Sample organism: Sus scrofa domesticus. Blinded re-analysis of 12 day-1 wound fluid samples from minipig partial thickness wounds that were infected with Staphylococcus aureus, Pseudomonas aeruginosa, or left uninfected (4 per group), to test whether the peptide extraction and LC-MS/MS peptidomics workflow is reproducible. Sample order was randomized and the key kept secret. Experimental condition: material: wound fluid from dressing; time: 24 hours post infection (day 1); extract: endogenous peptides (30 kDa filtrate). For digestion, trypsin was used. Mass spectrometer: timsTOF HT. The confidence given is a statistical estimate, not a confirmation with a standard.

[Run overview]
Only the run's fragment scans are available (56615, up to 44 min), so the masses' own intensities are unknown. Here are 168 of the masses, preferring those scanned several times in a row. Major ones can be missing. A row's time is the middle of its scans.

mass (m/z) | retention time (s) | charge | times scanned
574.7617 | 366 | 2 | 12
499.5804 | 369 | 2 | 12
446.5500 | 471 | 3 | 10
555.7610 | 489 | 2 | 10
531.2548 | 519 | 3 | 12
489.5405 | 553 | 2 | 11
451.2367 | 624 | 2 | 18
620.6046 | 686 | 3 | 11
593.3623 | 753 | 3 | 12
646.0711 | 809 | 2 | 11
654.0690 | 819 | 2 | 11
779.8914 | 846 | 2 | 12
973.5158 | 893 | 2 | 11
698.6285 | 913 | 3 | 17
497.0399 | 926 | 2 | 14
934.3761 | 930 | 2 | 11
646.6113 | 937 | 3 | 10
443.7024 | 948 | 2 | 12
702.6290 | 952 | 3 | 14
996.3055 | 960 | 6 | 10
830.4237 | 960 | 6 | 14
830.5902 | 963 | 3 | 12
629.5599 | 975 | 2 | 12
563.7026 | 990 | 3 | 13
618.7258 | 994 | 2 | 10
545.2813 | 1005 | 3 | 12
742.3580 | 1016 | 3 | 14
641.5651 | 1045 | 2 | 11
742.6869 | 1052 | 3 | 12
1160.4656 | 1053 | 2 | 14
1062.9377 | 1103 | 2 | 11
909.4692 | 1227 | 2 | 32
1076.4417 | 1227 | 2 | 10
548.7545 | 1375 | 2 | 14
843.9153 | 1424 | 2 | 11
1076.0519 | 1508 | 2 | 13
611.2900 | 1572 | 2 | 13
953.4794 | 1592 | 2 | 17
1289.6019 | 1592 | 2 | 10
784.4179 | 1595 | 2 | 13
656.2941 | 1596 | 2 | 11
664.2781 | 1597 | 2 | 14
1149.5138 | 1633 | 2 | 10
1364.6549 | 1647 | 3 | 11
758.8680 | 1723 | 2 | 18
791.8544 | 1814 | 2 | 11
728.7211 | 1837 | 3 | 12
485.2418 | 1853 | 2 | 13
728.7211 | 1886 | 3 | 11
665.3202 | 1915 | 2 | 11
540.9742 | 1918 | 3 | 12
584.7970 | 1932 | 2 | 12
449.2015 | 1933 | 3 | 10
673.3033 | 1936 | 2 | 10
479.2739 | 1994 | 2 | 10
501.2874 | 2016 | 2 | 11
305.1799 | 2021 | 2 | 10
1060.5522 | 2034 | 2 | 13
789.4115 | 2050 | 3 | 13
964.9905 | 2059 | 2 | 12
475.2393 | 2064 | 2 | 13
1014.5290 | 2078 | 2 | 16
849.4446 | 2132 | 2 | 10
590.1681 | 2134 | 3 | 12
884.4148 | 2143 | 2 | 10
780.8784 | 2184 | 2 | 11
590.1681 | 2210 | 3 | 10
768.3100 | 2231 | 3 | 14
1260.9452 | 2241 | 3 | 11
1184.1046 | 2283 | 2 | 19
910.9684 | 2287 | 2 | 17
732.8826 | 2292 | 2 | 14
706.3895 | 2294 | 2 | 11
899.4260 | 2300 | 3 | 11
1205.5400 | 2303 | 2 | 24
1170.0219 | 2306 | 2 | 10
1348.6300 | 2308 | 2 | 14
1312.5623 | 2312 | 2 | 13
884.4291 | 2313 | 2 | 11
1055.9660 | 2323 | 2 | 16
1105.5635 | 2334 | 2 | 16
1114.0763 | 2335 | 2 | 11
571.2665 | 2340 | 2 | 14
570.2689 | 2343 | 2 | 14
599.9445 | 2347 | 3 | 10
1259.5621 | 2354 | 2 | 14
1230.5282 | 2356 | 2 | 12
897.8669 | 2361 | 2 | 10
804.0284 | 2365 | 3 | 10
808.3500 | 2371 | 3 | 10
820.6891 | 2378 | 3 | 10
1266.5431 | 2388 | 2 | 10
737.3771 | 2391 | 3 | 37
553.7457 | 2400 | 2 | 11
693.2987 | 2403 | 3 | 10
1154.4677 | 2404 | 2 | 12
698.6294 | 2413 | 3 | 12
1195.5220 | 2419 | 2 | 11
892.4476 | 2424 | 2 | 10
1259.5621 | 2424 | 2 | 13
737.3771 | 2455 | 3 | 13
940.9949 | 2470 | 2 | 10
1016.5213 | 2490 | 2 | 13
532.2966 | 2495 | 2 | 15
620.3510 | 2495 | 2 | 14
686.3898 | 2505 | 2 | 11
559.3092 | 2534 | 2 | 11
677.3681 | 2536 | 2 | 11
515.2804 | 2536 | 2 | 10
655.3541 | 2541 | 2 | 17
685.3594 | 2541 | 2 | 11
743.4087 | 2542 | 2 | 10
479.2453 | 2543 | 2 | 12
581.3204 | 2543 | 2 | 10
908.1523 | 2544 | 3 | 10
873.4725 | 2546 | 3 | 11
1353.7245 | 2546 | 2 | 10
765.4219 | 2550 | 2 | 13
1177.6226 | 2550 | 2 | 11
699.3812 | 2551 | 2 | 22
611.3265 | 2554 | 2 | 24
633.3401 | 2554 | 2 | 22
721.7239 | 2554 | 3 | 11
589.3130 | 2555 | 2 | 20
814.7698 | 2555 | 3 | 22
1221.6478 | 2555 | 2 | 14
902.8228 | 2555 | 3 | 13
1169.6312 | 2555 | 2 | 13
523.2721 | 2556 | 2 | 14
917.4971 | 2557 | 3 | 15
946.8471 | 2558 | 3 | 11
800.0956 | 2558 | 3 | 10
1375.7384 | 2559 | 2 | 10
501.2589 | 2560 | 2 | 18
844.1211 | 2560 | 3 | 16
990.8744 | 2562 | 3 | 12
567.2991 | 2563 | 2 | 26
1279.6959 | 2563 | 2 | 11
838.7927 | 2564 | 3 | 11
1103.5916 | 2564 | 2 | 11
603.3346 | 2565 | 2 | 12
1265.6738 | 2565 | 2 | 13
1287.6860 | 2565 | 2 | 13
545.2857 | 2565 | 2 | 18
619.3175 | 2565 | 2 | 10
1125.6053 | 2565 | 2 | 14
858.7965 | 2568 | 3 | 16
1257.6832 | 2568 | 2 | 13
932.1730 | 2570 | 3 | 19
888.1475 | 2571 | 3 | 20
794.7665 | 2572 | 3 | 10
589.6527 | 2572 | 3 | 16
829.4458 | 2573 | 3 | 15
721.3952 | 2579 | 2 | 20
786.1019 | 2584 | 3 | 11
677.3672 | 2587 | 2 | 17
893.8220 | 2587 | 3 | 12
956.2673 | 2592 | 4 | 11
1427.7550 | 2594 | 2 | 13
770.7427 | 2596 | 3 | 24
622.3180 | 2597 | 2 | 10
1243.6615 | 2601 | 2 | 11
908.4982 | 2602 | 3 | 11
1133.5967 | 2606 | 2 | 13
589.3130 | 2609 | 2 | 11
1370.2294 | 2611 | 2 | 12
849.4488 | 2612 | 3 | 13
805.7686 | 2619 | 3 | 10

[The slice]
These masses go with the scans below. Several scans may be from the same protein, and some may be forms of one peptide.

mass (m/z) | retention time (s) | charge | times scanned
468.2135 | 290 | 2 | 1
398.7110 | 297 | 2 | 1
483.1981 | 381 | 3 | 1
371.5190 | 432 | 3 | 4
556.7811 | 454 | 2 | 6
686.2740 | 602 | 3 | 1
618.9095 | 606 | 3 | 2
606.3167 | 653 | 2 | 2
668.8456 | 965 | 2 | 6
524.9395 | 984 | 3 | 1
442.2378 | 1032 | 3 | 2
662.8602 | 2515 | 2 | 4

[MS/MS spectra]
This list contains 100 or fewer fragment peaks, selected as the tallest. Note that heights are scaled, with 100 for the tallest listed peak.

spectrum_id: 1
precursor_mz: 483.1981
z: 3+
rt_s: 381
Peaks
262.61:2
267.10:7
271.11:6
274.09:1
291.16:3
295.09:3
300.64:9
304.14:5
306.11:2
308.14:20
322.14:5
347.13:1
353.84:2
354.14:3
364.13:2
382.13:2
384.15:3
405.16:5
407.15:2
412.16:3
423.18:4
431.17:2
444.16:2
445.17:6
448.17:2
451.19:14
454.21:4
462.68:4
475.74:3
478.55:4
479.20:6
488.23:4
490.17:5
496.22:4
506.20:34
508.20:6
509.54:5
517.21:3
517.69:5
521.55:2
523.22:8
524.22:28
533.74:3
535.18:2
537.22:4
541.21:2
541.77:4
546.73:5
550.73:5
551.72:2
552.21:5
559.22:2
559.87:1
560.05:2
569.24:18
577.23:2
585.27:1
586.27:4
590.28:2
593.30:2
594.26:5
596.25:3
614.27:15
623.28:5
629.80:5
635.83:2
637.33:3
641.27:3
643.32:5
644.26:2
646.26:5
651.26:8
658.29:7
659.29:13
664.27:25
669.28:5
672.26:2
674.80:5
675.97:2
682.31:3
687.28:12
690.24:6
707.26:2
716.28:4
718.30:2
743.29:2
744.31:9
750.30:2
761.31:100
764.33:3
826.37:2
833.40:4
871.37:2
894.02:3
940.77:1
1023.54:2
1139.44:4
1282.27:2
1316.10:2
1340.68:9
Candidate sequences: {"NGHNTYPSHEYE": "99%"}
Source protein: Flavin reductase (NADPH) (BLVRB, A0A4X1SPS1)
Peak annotations: 577.23: y4; 664.27: y5; 761.31: y6; 462.68: y7²⁺; 1139.44: y9; 423.18: b4; 524.22: b5; 687.28: b6; 871.37: b8; 569.24: b10²⁺; 559.22: y4-H2O; 743.29: y6-H2O; 405.16: b4-H2O; 506.20: b5-H2O; 669.28: b6-H2O; 659.29: a6; 354.14: int. SHE; 451.19: int. PSHE

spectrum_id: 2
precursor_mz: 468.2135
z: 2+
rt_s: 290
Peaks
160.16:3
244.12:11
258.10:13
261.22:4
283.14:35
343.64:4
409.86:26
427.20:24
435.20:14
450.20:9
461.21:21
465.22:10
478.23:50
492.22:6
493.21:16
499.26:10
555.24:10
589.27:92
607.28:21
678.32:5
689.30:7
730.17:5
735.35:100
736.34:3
Candidate sequences: {"EAGAEPHPQ": "99%"}
Source protein: Coagulation factor X (A0A4X1TZH5)
Peak annotations: 244.12: y2; 478.23: y4; 607.28: y5; 678.32: y6; 735.35: y7; 258.10: b3; 555.24: b6; 461.21: y4-NH3; 589.27: y5-H2O; 435.20: int. AEPH

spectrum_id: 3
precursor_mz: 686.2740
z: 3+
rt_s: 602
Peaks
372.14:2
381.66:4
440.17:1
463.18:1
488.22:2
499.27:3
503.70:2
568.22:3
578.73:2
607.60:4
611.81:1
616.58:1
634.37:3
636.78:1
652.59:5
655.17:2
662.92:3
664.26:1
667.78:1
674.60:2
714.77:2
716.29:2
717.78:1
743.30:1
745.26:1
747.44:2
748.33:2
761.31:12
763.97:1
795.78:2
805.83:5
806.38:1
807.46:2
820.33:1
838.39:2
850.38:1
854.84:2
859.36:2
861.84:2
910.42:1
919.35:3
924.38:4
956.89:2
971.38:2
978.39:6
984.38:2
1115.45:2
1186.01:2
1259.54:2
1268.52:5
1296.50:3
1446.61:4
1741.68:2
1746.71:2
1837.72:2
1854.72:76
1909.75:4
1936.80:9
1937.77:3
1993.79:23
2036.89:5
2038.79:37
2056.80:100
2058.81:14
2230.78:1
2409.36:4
Relative to scan 1, the neutral mass is about 609.23 Da heavier. Shared peaks include scan 1's y5 and y6. Shifted by that mass: scan 1's b6 to 1296.50 (b11 here).
Candidate sequences: {"TTDEYNGHNTYPSHEYE": "99%"}
Source protein: Flavin reductase (NADPH) (BLVRB, A0A4X1SPS1)
Peak annotations: 440.17: y3; 664.26: y5; 761.31: y6; 924.38: y7; 805.83: y13²⁺; 1854.72: y15; 978.39: y16²⁺; 652.59: y16³⁺; 1296.50: b11; 1746.71: b15; 1909.75: b16; 743.30: y6-H2O; 861.84: y14-NH3²⁺; 1837.72: y15-NH3; 919.35: y15-NH3²⁺; 1937.77: y16-H2O; 1115.45: b10-H2O; 1268.52: a11; 2056.80: precursor

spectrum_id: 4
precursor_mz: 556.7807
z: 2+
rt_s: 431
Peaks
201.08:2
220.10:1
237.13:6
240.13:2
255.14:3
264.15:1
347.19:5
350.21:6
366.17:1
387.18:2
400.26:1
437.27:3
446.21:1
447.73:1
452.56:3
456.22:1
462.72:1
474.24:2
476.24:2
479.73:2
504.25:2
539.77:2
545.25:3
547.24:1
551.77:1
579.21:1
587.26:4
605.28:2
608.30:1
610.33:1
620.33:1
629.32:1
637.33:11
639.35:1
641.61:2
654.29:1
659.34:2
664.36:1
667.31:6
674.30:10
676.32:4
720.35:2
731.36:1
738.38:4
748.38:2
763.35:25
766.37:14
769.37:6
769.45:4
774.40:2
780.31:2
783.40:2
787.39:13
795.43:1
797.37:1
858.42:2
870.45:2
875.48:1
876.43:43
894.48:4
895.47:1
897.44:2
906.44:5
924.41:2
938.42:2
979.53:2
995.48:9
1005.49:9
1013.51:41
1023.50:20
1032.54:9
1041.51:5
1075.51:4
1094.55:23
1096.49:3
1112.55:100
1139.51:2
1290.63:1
Candidate sequences: {"VHLSAEEKEA": "99%"}
Source protein: Hemoglobin subunit beta (HBB, P02067) (or a close relative)
Peak annotations: 347.19: y3; 476.24: y4; 605.28: y5; 676.32: y6; 763.35: y7; 876.43: y8; 1013.51: y9; 637.33: b6; 766.37: b7; 894.48: b8; 447.73: b8²⁺; 1023.50: b9; 587.26: y5-H2O; 858.42: y8-H2O; 995.48: y9-H2O; 1005.49: b9-H2O; 738.38: a7; 1112.55: precursor

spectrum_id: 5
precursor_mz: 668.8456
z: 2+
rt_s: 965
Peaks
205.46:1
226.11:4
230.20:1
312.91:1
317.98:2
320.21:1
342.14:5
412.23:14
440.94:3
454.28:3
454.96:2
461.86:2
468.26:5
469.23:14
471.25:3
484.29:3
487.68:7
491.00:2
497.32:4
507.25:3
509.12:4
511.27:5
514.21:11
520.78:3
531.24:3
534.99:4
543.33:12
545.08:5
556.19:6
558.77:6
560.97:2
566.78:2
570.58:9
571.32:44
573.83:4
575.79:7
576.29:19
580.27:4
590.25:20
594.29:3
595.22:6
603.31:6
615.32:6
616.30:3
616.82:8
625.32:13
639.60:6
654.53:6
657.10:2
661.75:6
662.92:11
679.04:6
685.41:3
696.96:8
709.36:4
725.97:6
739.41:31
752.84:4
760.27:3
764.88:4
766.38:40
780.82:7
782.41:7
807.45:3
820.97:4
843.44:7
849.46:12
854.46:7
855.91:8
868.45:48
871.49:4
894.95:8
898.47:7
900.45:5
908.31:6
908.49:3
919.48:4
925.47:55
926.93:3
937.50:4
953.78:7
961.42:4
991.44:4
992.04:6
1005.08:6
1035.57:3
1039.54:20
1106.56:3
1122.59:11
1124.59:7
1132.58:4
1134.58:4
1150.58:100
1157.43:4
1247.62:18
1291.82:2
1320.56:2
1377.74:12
Candidate sequences: {"DVSRLPAEGPQPA": "99%"}
Source protein: Flavin reductase (NADPH) (BLVRB, A0A4X1SPS1)
Peak annotations: 412.23: y4; 469.23: y5; 766.38: y8; 1035.57: y10; 1122.59: y11; 571.32: b5; 739.41: b7; 868.45: b8; 925.47: b9; 1150.58: b11; 575.79: b11²⁺; 1247.62: b12; 580.27: y6-H2O; 1132.58: b11-H2O; 566.78: b11-H2O²⁺; 615.32: b12-H2O²⁺

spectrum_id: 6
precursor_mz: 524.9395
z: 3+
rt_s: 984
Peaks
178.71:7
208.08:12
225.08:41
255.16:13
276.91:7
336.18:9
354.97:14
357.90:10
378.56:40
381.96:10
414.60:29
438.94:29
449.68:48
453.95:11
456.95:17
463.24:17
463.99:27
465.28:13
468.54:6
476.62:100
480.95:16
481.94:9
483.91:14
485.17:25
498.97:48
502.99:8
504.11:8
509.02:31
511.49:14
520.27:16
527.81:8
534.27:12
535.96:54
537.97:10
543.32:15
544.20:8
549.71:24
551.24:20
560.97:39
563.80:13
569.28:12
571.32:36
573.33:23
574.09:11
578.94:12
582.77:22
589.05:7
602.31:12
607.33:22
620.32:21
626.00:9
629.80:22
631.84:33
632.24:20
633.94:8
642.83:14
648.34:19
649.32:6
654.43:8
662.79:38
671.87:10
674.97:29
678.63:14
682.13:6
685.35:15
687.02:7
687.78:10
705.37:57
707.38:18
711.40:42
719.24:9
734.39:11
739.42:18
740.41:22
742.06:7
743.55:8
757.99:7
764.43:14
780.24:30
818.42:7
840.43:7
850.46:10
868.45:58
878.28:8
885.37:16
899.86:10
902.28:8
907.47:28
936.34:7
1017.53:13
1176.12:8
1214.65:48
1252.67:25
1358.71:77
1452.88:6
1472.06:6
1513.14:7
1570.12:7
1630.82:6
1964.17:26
Compared with scan 5, this peptide measures about 236.12 Da heavier. Shared peaks include that scan's b5, b7 and b8. Shifted by that mass: that scan's y4 to 648.34 (y6 here), y5 to 705.37 (y7 here), y11 to 1358.71 (y13 here).
Candidate sequences: {"DVSRLPAEGPQPAHV": "65%"}
Source protein: Flavin reductase (NADPH) (BLVRB, A0A4X1SPS1), if the peptide is right
Peak annotations: 648.34: y6; 705.37: y7; 1358.71: y13; 571.32: b5; 739.42: b7; 868.45: b8; 463.24: b9²⁺; 534.27: y5-NH3; 850.46: b8-H2O; 907.47: b9-H2O

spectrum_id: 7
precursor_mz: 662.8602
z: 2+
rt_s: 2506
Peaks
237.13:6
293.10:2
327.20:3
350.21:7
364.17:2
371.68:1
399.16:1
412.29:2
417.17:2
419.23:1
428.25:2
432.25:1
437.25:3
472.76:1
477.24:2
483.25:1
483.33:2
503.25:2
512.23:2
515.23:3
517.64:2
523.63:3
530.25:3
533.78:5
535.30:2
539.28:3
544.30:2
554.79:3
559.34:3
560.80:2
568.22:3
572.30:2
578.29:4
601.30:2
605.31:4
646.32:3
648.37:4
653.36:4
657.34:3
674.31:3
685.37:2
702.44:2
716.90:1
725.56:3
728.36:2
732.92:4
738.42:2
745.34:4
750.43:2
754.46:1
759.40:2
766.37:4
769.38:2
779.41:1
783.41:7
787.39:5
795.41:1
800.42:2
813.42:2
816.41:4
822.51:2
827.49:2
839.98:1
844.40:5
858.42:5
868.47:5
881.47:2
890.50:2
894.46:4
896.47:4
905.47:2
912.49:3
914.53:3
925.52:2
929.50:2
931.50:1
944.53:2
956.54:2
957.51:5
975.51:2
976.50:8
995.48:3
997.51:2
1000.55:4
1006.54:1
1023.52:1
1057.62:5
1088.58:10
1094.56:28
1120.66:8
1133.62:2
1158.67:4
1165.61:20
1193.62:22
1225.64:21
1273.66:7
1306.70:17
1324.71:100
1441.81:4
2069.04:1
Against scan 4, the neutral mass is about 212.16 Da heavier. Recurring here: that scan's b7, b8 and b9. Shifted by that mass: scan 4's y3 to 559.34 (y5 here), y7 to 975.51 (y9 here), y8 to 1088.58 (y10 here), y9 to 1225.64 (y11 here).
Candidate sequences: {"VHLSAEEKEAVL": "99%"}
Source protein: Hemoglobin subunit beta (HBB, P02067) (or a close relative)
Peak annotations: 559.34: y5; 975.51: y9; 1088.58: y10; 1225.64: y11; 237.13: b2; 350.21: b3; 437.25: b4; 766.37: b7; 894.46: b8; 1023.52: b9; 1094.56: b10; 1193.62: b11; 503.25: b9-H2O²⁺; 1165.61: a11; 1324.71: precursor; 428.25: int. KEAV

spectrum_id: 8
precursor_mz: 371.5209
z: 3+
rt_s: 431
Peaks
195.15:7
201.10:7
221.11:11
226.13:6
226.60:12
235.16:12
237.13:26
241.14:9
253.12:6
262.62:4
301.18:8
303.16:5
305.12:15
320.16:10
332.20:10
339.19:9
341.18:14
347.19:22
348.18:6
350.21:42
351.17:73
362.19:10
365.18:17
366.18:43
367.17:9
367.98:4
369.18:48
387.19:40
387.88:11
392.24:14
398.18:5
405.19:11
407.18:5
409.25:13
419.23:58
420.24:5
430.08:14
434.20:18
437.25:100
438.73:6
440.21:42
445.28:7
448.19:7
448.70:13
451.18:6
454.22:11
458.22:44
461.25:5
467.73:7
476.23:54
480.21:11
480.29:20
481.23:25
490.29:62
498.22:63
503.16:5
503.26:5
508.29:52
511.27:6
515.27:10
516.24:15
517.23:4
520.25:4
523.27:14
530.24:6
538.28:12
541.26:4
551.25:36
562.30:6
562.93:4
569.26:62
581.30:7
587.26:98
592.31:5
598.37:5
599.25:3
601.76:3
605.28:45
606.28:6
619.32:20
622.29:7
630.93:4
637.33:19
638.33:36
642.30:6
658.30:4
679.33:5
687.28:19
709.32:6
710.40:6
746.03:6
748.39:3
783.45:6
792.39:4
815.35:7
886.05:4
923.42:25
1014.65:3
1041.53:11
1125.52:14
The same neutral mass as scan 4, in a different charge state and at about the same time. Shared peaks include that scan's b6, y3, y4 and y5.
Candidate sequences: {"VHLSAEEKEA": "99%"}
Source protein: Hemoglobin subunit beta (HBB, P02067) (or a close relative)
Peak annotations: 347.19: y3; 476.23: y4; 605.28: y5; 237.13: b2; 350.21: b3; 437.25: b4; 508.29: b5; 637.33: b6; 458.22: y4-H2O; 587.26: y5-H2O; 658.30: y6-H2O; 332.20: b3-H2O; 419.23: b4-H2O; 490.29: b5-H2O; 619.32: b6-H2O; 438.73: b8-H2O²⁺; 503.26: b9-H2O²⁺; 480.29: a5

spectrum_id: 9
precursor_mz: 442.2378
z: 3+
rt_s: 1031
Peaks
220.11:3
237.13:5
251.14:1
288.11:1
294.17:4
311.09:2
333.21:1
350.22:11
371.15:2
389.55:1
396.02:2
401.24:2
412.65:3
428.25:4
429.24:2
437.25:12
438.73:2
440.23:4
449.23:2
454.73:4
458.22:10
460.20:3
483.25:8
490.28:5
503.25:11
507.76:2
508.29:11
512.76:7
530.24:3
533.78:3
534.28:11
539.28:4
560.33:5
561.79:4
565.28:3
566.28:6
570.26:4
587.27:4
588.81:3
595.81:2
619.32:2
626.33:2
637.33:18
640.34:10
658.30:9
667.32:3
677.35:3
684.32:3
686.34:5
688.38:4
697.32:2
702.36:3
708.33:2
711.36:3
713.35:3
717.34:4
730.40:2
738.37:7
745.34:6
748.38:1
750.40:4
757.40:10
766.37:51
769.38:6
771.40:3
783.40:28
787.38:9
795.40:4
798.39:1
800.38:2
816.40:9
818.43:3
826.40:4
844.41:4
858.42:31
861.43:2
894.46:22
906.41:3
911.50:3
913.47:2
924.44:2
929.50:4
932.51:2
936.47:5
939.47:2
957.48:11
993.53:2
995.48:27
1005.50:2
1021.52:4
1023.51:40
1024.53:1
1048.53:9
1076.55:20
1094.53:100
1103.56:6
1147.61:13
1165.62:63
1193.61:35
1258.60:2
The same neutral mass as scan 7, in a different charge state, but 25 min earlier. Recurring here: scan 7's b3, b4, b7, b8, b9 and b11.
Candidate sequences: {"VHLSAEEKEAVL": "99%"}
Source protein: Hemoglobin subunit beta (HBB, P02067) (or a close relative)
Peak annotations: 688.38: y6; 350.22: b3; 437.25: b4; 508.29: b5; 637.33: b6; 766.37: b7; 894.46: b8; 1023.51: b9; 1094.53: b10; 1193.61: b11; 957.48: y9-H2O; 490.28: b5-H2O; 619.32: b6-H2O; 438.73: b8-H2O²⁺; 1005.50: b9-H2O; 503.25: b9-H2O²⁺; 1076.55: b10-H2O; 588.81: b11-NH3²⁺; 738.37: a7; 1165.62: a11; 458.22: int. AEEK

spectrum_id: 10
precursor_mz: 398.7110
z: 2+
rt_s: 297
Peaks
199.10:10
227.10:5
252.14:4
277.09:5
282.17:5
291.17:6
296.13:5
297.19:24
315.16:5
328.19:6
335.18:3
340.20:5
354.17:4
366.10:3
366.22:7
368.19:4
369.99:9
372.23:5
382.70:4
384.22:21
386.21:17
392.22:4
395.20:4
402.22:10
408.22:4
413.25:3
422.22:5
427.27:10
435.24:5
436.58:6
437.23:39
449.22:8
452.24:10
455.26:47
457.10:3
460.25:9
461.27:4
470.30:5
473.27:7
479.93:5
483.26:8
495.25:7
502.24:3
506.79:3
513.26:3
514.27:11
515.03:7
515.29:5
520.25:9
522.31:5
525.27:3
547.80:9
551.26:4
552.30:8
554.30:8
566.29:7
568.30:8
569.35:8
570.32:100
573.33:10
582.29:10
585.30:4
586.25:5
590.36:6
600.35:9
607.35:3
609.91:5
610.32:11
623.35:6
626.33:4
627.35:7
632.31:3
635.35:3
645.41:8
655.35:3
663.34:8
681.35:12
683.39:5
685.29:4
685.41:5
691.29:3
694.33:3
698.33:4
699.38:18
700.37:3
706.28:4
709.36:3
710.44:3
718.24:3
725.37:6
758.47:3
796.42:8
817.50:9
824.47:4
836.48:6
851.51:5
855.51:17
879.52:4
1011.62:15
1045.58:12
Candidate sequences: {"PEPAKSAP": "99%"}
Source protein: Histone H2B (A0A8D1ATT0)
Peak annotations: 473.27: y5; 570.32: y6; 227.10: b2; 395.20: b4; 610.32: b6; 681.35: b7; 384.22: y4-H2O; 455.26: y5-H2O; 552.30: y6-H2O; 663.34: b7-H2O; 199.10: a2; 796.42: precursor

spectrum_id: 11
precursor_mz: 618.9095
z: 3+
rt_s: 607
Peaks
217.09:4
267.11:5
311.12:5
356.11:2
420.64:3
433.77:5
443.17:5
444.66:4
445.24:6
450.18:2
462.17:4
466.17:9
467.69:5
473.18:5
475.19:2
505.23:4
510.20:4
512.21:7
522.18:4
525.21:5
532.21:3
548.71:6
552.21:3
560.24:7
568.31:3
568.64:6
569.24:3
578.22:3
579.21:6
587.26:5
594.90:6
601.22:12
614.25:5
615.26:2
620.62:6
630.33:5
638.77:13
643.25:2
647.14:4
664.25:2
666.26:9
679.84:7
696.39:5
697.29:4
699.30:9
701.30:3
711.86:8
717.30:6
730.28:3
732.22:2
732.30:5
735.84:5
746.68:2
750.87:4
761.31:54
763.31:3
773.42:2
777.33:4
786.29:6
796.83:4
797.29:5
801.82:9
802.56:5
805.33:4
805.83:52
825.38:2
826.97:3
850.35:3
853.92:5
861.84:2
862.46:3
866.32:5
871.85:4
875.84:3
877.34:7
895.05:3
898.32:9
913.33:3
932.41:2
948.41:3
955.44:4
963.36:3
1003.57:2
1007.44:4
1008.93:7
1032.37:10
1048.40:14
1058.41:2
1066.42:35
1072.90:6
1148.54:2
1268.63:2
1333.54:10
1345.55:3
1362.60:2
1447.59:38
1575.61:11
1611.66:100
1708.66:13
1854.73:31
Relative to scan 3, the neutral mass is about 202.09 Da lighter. Recurring here: scan 3's y5, y6 and y13²⁺.
Candidate sequences: {"DEYNGHNTYPSHEYE": "99%"}
Source protein: Flavin reductase (NADPH) (BLVRB, A0A4X1SPS1)
Peak annotations: 311.12: y2; 664.25: y5; 761.31: y6; 638.77: y10²⁺; 1333.54: y11; 1447.59: y12; 805.83: y13²⁺; 522.18: b4; 579.21: b5; 466.17: b8²⁺; 796.83: y13-H2O²⁺; 861.84: y14-NH3²⁺; 913.33: b8-H2O; 217.09: a2; 614.25: int. PSHEY

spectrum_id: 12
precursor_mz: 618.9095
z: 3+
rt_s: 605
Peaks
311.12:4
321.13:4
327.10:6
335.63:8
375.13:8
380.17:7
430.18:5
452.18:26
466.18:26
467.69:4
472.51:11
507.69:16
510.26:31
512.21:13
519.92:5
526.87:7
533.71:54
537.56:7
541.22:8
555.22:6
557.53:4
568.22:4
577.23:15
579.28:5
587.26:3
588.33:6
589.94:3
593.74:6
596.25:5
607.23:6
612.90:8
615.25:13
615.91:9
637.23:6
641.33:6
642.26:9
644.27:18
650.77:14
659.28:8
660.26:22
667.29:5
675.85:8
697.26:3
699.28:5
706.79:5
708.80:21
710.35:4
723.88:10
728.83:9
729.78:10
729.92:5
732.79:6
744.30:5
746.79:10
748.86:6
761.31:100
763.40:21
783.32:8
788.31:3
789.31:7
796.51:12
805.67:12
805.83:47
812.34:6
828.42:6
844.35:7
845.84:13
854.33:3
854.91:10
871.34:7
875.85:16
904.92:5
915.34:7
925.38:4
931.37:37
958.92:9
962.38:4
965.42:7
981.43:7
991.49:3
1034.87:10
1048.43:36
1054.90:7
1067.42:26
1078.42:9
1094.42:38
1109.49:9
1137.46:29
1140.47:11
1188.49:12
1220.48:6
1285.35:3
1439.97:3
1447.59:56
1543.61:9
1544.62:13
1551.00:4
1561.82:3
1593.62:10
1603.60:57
The same precursor as scan 11 and at about the same time. Shared peaks include that scan's b8²⁺, y2, y6, y12 and y13²⁺.
Candidate sequences: {"DEYNGHNTYPSHEYE": "98%"}
Source protein: Flavin reductase (NADPH) (BLVRB, A0A4X1SPS1)
Peak annotations: 311.12: y2; 577.23: y4; 761.31: y6; 1447.59: y12; 805.83: y13²⁺; 537.56: y13³⁺; 931.37: b8; 466.18: b8²⁺; 1094.42: b9; 1544.62: b13; 854.33: b14²⁺; 1593.62: y13-NH3; 699.28: b12-H2O²⁺; 612.90: precursor-H2O³⁺

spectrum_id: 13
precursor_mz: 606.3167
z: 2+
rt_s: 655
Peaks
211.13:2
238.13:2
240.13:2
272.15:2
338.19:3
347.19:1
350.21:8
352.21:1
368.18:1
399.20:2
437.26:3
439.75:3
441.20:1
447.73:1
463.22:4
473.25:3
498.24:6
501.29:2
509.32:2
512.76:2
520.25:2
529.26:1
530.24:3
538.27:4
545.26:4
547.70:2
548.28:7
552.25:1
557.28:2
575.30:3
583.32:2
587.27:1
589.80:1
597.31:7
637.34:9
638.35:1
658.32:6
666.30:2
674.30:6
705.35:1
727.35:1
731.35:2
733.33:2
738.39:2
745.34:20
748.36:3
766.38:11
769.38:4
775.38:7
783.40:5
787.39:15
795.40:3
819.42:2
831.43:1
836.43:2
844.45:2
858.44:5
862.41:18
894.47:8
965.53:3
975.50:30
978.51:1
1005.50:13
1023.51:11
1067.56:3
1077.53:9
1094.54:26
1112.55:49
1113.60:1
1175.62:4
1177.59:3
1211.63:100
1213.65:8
Relative to scan 4, this peptide measures about 99.07 Da heavier. Shared peaks include scan 4's b6, b7, b8, b8²⁺ and b9. Moved by the same mass: scan 4's y4 to 575.30 (y5 here), y6 to 775.38 (y7 here), y7 to 862.41 (y8 here), y8 to 975.50 (y9 here).
Candidate sequences: {"VHLSAEEKEAV": "99%"}
Source protein: Hemoglobin subunit beta (HBB, P02067) (or a close relative)
Peak annotations: 575.30: y5; 775.38: y7; 862.41: y8; 975.50: y9; 1112.55: y10; 350.21: b3; 437.26: b4; 637.34: b6; 766.38: b7; 894.47: b8; 447.73: b8²⁺; 1023.51: b9; 1094.54: b10; 557.28: y5-H2O; 548.28: y10-NH3²⁺; 748.36: b7-H2O; 1005.50: b9-H2O; 1077.53: b10-NH3; 597.31: precursor-H2O²⁺; 1211.63: precursor

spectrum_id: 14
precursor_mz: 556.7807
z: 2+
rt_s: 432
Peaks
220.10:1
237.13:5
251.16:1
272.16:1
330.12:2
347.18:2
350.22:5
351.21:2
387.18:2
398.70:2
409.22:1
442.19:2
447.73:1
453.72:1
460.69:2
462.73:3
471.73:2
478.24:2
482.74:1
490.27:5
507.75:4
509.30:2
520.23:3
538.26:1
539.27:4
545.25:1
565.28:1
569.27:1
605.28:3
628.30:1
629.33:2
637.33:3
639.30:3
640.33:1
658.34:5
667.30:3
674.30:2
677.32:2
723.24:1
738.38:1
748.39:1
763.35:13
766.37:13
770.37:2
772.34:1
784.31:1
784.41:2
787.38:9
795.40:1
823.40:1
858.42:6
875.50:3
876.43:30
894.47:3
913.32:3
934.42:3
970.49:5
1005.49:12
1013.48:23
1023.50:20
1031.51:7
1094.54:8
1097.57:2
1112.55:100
The same precursor as scan 4 and at about the same time. Shared peaks include that scan's b6, b7, b8, b8²⁺, b9, y5, y7 and y8.
Candidate sequences: {"VHLSAEEKEA": "99%"}
Source protein: Hemoglobin subunit beta (HBB, P02067) (or a close relative)
Peak annotations: 605.28: y5; 763.35: y7; 876.43: y8; 1013.48: y9; 350.22: b3; 637.33: b6; 766.37: b7; 894.47: b8; 447.73: b8²⁺; 1023.50: b9; 858.42: y8-H2O; 490.27: b5-H2O; 1005.49: b9-H2O; 738.38: a7; 1112.55: precursor; 272.16: int. LSA; 387.18: int. EEK

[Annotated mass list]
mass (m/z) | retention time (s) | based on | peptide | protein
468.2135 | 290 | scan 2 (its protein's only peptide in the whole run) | EAGAEPHPQ | Coagulation factor X (A0A4X1TZH5) (rests on one peptide)
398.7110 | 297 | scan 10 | PEPAKSAP | Histone H2B (A0A8D1ATT0)
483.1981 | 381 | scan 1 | NGHNTYPSHEYE | BLVRB
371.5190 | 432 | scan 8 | VHLSAEEKEA | HBB (or a close relative)
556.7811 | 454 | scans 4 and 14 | VHLSAEEKEA | HBB (or a close relative)
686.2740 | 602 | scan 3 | TTDEYNGHNTYPSHEYE | BLVRB
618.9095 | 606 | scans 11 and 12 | DEYNGHNTYPSHEYE | BLVRB
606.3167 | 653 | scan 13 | VHLSAEEKEAV | HBB (or a close relative)
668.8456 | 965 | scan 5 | DVSRLPAEGPQPA | BLVRB
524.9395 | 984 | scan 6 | DVSRLPAEGPQPAHV (uncertain) | BLVRB, if the peptide is right
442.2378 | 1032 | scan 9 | VHLSAEEKEAVL | HBB (or a close relative)
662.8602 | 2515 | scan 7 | VHLSAEEKEAVL | HBB (or a close relative)

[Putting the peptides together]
- Scans 1, 3, 5, 11 and 12: 4 peptides of Flavin reductase (NADPH) (BLVRB, A0A4X1SPS1). These scans cover residues 36-48 and 190-206 of its 206 residues. Scan 6 may belong here too.
- Scans 4, 7, 8, 9, 13 and 14: 3 peptides of Hemoglobin subunit beta (HBB, P02067). These scans cover residues 2-13 of its 147 residues.